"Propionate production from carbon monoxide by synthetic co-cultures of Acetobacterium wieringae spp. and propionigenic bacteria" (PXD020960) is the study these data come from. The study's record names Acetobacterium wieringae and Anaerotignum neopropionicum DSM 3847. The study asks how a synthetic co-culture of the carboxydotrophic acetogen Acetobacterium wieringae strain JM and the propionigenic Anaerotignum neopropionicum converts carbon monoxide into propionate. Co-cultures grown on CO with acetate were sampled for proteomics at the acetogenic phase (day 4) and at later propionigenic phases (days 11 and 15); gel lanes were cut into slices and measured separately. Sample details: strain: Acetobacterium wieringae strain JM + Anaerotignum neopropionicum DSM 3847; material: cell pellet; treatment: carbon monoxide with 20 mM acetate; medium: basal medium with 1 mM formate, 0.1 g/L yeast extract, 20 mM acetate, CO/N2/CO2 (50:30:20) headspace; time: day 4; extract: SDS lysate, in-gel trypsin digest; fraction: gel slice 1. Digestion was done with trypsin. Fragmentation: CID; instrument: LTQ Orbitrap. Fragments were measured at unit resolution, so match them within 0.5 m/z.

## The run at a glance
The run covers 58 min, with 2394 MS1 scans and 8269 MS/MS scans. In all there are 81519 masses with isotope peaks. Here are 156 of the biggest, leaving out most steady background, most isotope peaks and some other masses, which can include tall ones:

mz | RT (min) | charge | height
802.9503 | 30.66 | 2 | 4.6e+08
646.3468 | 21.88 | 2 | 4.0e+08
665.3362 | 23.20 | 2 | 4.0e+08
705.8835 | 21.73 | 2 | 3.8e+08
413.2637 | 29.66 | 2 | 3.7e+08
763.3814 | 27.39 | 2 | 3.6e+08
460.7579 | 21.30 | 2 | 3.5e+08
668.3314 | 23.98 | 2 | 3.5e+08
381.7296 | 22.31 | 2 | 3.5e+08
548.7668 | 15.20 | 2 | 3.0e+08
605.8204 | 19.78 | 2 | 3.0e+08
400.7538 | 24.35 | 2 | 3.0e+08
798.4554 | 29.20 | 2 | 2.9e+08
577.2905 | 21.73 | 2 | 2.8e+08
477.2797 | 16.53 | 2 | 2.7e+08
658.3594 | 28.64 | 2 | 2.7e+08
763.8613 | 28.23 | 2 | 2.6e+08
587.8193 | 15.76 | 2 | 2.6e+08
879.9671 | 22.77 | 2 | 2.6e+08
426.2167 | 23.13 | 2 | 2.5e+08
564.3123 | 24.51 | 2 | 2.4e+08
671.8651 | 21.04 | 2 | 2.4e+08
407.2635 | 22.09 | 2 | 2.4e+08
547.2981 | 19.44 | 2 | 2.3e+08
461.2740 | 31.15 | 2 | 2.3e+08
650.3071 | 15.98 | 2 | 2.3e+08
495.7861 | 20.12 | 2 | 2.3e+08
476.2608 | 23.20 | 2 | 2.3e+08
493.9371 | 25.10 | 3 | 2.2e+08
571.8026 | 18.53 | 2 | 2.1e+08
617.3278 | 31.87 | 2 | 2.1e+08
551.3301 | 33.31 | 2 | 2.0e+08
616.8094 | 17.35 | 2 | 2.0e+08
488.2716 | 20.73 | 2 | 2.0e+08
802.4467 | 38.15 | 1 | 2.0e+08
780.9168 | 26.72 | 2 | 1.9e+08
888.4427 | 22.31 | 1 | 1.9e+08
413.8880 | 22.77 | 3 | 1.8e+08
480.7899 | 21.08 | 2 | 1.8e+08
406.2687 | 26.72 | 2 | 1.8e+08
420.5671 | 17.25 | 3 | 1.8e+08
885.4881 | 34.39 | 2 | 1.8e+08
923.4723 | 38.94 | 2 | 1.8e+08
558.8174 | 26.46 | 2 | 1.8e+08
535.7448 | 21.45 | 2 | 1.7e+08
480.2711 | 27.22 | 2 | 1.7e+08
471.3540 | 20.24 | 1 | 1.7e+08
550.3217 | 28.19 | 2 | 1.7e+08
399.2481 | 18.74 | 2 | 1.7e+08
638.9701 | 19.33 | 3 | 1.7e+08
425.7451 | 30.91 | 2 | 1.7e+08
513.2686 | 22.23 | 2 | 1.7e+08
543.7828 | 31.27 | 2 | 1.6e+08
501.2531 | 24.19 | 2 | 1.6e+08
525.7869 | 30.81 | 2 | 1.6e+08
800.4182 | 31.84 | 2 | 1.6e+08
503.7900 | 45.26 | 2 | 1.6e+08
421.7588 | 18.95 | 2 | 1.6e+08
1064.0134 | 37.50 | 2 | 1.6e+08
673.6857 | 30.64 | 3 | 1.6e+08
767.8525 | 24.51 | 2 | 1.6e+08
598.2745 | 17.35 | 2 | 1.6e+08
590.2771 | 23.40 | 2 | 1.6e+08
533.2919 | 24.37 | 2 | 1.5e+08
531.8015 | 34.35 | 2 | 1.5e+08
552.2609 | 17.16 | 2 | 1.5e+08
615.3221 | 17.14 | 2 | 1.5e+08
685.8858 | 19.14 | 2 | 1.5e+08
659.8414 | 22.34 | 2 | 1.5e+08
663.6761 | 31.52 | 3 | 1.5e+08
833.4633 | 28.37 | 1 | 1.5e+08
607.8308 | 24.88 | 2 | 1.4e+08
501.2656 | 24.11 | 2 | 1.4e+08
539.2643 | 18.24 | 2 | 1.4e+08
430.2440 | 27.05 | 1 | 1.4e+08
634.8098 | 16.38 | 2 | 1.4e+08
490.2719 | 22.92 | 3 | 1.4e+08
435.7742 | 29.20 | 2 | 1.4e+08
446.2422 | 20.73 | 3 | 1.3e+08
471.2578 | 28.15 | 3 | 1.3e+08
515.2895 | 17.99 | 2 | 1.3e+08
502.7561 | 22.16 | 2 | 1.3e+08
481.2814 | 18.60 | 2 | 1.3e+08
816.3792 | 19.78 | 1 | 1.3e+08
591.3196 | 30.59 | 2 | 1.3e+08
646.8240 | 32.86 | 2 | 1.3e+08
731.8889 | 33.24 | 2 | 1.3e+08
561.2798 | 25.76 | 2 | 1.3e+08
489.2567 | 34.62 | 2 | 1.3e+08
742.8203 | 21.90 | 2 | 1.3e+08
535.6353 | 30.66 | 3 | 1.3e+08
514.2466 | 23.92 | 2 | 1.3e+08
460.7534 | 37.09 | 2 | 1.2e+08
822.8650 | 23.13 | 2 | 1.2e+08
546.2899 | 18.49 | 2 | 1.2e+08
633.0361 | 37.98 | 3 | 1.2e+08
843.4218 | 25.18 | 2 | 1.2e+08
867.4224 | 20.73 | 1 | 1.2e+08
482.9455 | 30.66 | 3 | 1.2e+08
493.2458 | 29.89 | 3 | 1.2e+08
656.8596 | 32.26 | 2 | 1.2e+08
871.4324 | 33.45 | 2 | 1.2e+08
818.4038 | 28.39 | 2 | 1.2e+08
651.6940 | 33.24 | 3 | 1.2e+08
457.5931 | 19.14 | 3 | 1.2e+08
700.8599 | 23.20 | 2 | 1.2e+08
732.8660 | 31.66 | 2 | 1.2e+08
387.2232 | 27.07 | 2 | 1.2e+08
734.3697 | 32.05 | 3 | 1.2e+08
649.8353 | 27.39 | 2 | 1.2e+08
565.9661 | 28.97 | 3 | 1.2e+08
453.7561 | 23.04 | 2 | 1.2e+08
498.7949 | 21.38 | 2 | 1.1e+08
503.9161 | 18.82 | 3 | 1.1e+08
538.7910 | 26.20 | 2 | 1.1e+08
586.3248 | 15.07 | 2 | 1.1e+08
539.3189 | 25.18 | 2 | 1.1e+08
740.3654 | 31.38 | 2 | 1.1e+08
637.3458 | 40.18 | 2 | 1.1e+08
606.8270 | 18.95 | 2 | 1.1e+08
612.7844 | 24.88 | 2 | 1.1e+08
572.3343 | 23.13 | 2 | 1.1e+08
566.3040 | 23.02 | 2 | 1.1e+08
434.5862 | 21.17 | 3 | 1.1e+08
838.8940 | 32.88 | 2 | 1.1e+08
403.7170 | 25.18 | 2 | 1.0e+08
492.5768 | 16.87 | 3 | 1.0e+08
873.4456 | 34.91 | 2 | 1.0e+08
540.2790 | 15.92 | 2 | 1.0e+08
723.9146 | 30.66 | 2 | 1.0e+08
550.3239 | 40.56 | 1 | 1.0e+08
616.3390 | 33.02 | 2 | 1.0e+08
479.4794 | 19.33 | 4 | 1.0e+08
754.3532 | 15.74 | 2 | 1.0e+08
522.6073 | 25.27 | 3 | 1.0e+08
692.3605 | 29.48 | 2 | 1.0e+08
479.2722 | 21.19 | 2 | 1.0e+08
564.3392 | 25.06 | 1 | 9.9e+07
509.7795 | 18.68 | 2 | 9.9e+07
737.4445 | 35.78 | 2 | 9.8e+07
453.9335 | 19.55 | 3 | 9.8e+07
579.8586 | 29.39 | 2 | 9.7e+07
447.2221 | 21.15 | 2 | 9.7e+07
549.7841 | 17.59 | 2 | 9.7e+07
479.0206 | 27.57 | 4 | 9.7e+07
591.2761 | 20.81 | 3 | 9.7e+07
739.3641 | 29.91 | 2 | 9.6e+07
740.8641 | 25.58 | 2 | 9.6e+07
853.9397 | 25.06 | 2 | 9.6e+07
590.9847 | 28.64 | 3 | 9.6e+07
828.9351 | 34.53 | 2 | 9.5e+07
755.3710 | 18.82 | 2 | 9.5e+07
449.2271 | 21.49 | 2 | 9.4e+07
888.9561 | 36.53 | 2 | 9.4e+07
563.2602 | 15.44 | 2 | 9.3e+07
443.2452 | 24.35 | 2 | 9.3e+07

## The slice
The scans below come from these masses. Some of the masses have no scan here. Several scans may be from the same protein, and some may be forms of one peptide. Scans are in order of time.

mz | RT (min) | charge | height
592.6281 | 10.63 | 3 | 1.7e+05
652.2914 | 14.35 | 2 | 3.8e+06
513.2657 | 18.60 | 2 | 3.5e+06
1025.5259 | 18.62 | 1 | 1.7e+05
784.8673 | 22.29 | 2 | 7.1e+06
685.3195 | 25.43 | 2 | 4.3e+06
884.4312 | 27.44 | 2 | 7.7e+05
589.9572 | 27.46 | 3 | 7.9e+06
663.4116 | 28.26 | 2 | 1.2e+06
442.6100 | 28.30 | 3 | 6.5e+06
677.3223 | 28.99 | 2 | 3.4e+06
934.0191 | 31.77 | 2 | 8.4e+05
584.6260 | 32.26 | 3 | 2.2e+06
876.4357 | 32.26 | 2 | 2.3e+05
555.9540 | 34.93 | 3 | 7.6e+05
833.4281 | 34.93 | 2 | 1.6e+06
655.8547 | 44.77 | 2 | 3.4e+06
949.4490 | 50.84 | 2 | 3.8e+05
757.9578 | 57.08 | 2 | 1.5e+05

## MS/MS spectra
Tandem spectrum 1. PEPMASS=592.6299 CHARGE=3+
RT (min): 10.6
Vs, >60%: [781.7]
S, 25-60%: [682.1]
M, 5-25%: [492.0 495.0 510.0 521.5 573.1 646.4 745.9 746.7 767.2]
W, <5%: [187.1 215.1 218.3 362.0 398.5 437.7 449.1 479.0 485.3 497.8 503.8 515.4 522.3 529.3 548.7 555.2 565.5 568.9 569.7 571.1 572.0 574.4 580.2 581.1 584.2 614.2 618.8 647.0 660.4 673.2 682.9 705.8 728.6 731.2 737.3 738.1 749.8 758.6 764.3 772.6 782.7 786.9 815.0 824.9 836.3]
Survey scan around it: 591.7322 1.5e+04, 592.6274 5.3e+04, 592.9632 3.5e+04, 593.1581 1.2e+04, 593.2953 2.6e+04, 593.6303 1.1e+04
Candidates:
- DVAQAM(ox)GVDTSRREPK (high)
Ions assigned:
mz,ion
781.7,y14 2+
682.1,y12 2+
521.5,y14 3+
745.9,y13 2+
767.2,b14 2+
646.4,y11 2+
573.1,y10 2+
495.0,y8 2+
215.1,b2
485.3,b5

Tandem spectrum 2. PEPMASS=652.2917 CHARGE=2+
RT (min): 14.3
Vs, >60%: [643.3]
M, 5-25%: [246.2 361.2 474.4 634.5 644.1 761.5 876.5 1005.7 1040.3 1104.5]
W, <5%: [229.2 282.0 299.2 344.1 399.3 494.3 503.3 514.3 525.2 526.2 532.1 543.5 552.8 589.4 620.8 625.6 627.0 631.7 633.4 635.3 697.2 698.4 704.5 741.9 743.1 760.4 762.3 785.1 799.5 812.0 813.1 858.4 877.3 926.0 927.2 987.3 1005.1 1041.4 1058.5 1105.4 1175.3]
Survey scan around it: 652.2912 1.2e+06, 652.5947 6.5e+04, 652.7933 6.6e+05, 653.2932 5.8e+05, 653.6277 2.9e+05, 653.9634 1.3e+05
Candidates:
- QAVEDGDDLDAR (high)
Ions assigned:
mz,ion
643.3,precursor-H2O 2+
876.5,y8
761.5,y7
246.2,y2
1005.7,y9
361.2,y3
1104.5,y10
474.4,y4
589.4,y5
1058.5,b10
299.2,b3
525.2,b5-H2O
503.3,y9 2+
543.5,b5
858.4,y8-H2O
762.3,y7 13C
1105.4,y10 13C

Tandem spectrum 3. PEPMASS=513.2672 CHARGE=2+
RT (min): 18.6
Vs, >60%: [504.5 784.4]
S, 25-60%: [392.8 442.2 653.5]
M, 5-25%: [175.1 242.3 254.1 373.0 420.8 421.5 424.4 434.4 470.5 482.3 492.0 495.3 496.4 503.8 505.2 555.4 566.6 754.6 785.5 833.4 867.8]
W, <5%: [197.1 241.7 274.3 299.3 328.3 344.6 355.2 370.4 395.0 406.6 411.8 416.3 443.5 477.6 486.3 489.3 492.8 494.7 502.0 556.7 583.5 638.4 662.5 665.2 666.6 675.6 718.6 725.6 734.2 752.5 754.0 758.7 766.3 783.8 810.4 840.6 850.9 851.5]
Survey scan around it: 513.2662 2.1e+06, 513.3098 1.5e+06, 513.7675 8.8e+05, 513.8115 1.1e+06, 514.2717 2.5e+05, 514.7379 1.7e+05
Candidates:
- GTLTSEYVR (high)
Ions assigned:
mz,ion
504.5,precursor-H2O 2+
653.5,y5
442.2,b5-H2O
754.6,y6
434.4,y7 2+
254.1,b3-H2O
867.8,y7
566.6,y4
274.3,y2
851.5,b8
752.5,b7

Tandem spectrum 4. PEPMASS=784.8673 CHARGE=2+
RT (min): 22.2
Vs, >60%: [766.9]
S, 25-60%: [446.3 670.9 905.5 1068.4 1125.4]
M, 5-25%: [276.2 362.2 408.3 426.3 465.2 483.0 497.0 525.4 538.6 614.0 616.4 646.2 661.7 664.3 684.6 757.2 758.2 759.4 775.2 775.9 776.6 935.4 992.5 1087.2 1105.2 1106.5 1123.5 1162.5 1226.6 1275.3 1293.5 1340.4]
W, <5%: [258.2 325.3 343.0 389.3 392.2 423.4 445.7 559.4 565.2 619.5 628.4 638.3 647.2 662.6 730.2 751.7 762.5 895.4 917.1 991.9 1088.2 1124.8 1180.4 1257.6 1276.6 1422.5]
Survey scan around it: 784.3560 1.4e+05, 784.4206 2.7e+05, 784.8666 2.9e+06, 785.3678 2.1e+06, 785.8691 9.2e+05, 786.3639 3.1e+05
Candidates:
- EVNTGYEC(cam)GIGIEK (high)
Ions assigned:
mz,ion
905.5,y8
1125.4,y10
446.3,y4
670.9,y12 2+
1068.4,y9
661.7,y12-H2O 2+
1226.6,y11
646.2,b6-H2O
1123.5,b10
775.9,precursor-H2O 2+
1293.5,b12
483.0,b5-H2O
616.4,y6
426.3,b4-H2O
664.3,b6
775.2,b7-H2O
276.2,y2
614.0,y11 2+
992.5,b9-H2O
1162.5,b11-H2O
935.4,b8-H2O
389.3,y3
559.4,y5
258.2,y2-H2O
325.3,b3-H2O
1180.4,b11
343.0,b3

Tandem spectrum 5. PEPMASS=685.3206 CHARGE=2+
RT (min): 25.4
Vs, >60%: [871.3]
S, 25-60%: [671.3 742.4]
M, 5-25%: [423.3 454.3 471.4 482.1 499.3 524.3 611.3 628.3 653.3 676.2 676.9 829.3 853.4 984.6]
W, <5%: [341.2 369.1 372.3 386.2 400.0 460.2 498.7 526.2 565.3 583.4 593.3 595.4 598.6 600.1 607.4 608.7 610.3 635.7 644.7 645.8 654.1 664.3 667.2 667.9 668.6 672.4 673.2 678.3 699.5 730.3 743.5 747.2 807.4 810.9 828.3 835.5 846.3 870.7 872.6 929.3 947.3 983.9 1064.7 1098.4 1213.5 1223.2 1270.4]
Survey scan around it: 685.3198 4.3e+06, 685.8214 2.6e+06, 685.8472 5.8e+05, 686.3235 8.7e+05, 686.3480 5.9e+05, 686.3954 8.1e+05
Candidates:
- VGDNIEAFTM(ox)EK (high)
Ions assigned:
mz,ion
871.3,y7
742.4,y6
671.3,y5
524.3,y4
676.2,precursor-H2O 2+
482.1,b5-NH3
611.3,b6-NH3
499.3,b5
653.3,y5-H2O
853.4,y7-H2O
984.6,y8
628.3,b6
829.3,b8-NH3
423.3,y3
471.4,a5
846.3,b8
929.3,b9-H2O
369.1,b4-NH3
828.3,b8-H2O
610.3,b6-H2O
654.1,y5-H2O 13C
386.2,b4
672.4,y5 13C
1213.5,y10
743.5,y6 13C

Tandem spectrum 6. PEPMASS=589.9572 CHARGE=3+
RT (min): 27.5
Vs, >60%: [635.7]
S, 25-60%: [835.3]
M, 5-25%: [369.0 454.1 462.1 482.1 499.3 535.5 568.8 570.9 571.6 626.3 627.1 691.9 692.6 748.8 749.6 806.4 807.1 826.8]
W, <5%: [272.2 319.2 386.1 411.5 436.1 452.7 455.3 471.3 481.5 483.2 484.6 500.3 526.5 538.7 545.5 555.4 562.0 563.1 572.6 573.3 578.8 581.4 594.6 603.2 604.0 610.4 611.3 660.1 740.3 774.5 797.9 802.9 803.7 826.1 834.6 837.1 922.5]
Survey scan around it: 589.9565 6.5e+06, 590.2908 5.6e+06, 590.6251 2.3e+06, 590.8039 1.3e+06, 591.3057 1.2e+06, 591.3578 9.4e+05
Candidates:
- VGDNIEAFTM(ox)EKIER (high)
Ions assigned:
mz,ion
635.7,y10 2+
835.3,y14 2+
570.9,y9 2+
806.4,y13 2+
691.9,y11 2+
626.3,y10-H2O 2+
535.5,y8 2+
748.8,y12 2+
499.3,b5
386.1,b4
611.3,b6-NH3
500.3,b5 13C

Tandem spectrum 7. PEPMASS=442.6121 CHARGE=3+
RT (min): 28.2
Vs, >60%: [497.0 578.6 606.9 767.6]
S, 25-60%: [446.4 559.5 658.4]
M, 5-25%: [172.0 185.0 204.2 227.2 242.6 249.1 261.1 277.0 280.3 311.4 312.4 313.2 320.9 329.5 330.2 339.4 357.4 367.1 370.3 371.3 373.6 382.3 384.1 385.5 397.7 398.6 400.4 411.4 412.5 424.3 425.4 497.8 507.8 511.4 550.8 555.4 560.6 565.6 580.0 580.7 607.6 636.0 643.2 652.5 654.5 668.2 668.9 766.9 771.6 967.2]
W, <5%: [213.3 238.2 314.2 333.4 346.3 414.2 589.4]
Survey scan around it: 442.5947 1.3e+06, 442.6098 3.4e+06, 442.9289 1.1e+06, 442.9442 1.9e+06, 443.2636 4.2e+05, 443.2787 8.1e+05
Candidates:
- IIRDGIVILEGK (high)
Ions assigned:
mz,ion
606.9,y11 2+
767.6,b7
497.0,b9 2+
559.5,y5
446.4,y4
658.4,y6
280.3,y5 2+
550.8,y10 2+
204.2,y2
560.6,y5 13C
227.2,b2
771.6,y7
555.4,b5
333.4,y3

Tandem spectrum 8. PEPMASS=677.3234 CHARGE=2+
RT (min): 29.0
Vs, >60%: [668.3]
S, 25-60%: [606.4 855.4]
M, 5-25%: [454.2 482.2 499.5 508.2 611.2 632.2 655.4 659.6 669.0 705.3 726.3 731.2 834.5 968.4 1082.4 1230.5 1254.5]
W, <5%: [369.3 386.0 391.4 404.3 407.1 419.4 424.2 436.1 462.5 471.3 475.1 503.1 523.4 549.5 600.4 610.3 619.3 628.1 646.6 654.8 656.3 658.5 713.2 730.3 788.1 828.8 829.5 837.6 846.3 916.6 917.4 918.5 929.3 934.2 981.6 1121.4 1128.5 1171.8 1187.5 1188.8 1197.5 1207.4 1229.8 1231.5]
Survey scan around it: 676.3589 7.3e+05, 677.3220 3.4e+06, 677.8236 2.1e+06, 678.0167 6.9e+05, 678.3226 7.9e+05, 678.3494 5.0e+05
Relative to scan 5, this peptide measures about 15.99 Da lighter. The peaks in common include that scan's b8. Moved by the same mass: scan 5's y3 to 407.1, y4 to 508.2, y5 to 655.4, y6 to 726.3, y7 to 855.4.
Candidates:
- VGDNIEAFTMEK (high)
Ions assigned:
mz,ion
668.3,precursor-H2O 2+
855.4,y7
726.3,y6
508.2,y4
482.2,b5-NH3
968.4,y8
655.4,y5
1254.5,y11
611.2,b6-NH3
1207.4,b11
846.3,b8
471.3,a5
407.1,y3
610.3,b6-H2O
1197.5,y10

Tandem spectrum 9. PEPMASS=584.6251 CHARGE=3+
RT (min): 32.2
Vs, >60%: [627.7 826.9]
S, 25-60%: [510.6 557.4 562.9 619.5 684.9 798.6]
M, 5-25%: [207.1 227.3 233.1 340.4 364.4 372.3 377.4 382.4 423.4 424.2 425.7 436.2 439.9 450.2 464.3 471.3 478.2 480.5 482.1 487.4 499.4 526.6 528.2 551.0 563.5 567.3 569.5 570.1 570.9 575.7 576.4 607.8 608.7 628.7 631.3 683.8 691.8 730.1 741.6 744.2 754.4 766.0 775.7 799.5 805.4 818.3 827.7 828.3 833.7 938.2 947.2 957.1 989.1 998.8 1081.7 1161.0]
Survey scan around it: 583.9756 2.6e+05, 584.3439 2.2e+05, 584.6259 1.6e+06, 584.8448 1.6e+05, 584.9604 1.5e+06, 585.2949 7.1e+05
Compared with scan 6, this peptide measures about 16.00 Da lighter. The peaks in common include that scan's b5. Shifted by that mass, divided by the ion's charge: scan 6's y9 2+ to 562.9, y10 2+ to 627.7, y11 2+ to 683.8, y13 2+ to 798.6, y14 2+ to 826.9.
Candidates:
- VGDNIEAFTMEKIER (fairly high)
Ions assigned:
mz,ion
826.9,y14 2+
627.7,y10 2+
798.6,y13 2+
562.9,y9 2+
499.4,b5
471.3,a5
805.4,y6
683.8,y11 2+

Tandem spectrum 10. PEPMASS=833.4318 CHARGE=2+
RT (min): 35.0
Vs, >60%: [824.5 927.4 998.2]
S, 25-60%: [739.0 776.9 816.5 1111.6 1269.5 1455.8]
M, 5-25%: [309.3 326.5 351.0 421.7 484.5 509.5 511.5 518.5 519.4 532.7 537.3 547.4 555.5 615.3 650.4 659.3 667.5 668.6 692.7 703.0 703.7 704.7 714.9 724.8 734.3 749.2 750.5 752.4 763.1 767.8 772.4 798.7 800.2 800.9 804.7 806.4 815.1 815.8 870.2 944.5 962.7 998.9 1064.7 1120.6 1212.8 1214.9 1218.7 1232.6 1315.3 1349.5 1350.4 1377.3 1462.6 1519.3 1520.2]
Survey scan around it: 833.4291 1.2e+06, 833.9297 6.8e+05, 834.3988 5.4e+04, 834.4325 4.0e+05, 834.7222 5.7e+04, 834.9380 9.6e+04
Candidates:
- IPSVGTIAGC(cam)YITEGK (high)
Ions assigned:
mz,ion
998.2,y9
824.5,precursor-H2O 2+
927.4,y8
776.9,y15 2+
1269.5,y12
1111.6,y10
1455.8,y14
1462.6,b14
537.3,b6-H2O
650.4,b7-H2O
870.2,y7
668.6,b7
547.4,y5 or y10-H2O 2+
1212.8,y11
555.5,b6
1232.6,b12

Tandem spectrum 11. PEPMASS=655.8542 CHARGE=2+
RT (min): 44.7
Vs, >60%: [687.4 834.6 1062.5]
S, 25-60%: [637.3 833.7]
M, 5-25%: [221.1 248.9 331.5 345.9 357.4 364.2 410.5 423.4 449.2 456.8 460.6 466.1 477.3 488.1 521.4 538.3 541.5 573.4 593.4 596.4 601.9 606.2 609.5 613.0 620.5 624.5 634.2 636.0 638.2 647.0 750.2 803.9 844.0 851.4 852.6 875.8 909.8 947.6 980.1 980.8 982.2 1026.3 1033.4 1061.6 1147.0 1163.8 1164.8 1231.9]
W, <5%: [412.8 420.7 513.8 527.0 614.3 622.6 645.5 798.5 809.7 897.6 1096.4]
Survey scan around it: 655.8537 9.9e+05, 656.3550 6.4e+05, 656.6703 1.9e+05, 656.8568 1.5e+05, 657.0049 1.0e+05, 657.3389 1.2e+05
Candidates:
- FTDLFNLEAIK (high)
Ions assigned:
mz,ion
834.6,y7
1062.5,y9
687.4,y6
833.7,b7-H2O
460.6,y4
1164.8,b10
1163.8,y10
647.0,precursor-H2O 2+
331.5,y3
573.4,y5
980.8,b8
624.5,b5
364.2,b3
477.3,b4
947.6,y8
596.4,a5

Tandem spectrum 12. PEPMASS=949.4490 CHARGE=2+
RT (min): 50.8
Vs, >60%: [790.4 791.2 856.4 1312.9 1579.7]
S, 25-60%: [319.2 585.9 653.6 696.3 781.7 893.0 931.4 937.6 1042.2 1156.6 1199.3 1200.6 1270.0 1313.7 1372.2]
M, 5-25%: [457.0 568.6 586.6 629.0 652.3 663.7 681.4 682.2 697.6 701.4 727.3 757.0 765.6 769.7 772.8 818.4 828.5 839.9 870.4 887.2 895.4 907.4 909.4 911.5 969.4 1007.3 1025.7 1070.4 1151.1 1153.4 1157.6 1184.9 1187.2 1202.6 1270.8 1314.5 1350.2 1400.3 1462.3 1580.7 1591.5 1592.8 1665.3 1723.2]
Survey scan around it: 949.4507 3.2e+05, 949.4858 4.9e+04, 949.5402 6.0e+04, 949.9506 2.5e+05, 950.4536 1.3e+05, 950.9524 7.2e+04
Candidates:
- TGC(cam)PGLLETLC(cam)FLEC(cam)K (high)
Ions assigned:
mz,ion
790.4,y13 2+
856.4,y6
1579.7,y13
1312.9,y10
1199.3,y9
696.3,y5
319.2,b3
969.4,y7
1580.7,y13 13C
870.4,y14 2+
1202.6,b11
681.4,b7-H2O
1070.4,y8
828.5,b8
911.5,b9-H2O

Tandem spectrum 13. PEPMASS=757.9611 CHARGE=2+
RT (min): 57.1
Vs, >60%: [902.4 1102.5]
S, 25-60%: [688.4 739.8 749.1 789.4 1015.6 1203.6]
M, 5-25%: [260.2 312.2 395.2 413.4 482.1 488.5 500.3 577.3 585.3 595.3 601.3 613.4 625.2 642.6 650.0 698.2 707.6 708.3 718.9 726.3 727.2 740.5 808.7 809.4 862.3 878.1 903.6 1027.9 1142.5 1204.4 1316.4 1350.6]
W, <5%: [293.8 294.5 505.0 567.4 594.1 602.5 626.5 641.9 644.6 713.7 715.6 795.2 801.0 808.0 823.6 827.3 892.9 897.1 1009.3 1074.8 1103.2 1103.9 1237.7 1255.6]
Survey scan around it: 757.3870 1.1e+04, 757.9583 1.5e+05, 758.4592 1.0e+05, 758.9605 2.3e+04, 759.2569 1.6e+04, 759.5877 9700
Candidates:
- TPLTSIITSIDLLK (high)
Ions assigned:
mz,ion
902.4,y8
1102.5,y10
789.4,y7
1203.6,y11
749.1,precursor-H2O 2+
688.4,y6
1015.6,y9
595.3,b6-H2O
903.6,y8 13C
726.3,b7
708.3,b7-H2O
312.2,b3
707.6,y13 2+
1350.6,b13-H2O
1204.4,y11 13C
809.4,b8-H2O
601.3,y5
395.2,b4-H2O or y7 2+
585.3,a6
500.3,b5
613.4,b6
1142.5,b11
260.2,y2
827.3,b8
1237.7,b12-H2O
1255.6,b12

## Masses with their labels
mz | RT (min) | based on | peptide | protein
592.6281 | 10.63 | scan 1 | DVAQAM(ox)GVDTSRREPK | Alcohol dehydrogenase 2 (A0A1F2PGG9)
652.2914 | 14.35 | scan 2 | QAVEDGDDLDAR | Alcohol dehydrogenase 2 (A0A1F2PGG9)
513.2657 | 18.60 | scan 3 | GTLTSEYVR | Flavin reductase (A0A5D0WNT1)
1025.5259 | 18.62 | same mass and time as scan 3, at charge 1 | GTLTSEYVR | Flavin reductase (A0A5D0WNT1)
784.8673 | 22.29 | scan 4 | EVNTGYEC(cam)GIGIEK | infB
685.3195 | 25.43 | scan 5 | VGDNIEAFTM(ox)EK | infB
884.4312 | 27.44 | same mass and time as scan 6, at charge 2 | VGDNIEAFTM(ox)EKIER | infB
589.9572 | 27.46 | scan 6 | VGDNIEAFTM(ox)EKIER | infB
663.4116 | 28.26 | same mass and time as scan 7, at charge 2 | IIRDGIVILEGK | infB
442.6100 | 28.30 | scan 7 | IIRDGIVILEGK | infB
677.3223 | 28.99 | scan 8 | VGDNIEAFTMEK | infB
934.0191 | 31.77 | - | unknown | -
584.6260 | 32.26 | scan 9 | VGDNIEAFTMEKIER | infB
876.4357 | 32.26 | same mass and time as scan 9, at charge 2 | VGDNIEAFTMEKIER | infB
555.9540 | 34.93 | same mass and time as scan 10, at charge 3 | IPSVGTIAGC(cam)YITEGK | infB
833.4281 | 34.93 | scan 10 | IPSVGTIAGC(cam)YITEGK | infB
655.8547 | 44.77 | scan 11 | FTDLFNLEAIK | Alcohol dehydrogenase 2 (A0A1F2PGG9)
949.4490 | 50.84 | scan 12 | TGC(cam)PGLLETLC(cam)FLEC(cam)K | Flavin reductase (A0A5D0WNT1)
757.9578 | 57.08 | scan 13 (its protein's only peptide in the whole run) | TPLTSIITSIDLLK | histidine kinase (A0ABY6HHX4) (rests on one peptide)

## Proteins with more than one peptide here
- Scans 1, 2 and 11: 3 peptides of Alcohol dehydrogenase 2 (adhB_2, A0A1F2PGG9). These scans cover residues 210-220, 228-239 and 301-316 of its 382 residues.
- Scans 3 and 12: 2 peptides of Flavin reductase (FXB42_07425, A0A5D0WNT1). These scans cover residues 145-153 and 195-210 of its 248 residues.
- Scans 4, 5, 6, 7, 8, 9 and 10: 5 peptides of Translation initiation factor IF-2 (infB, A0ABY6HJ70). These scans cover residues 654-669, 678-689, 702-715 and 721-735 of its 735 residues.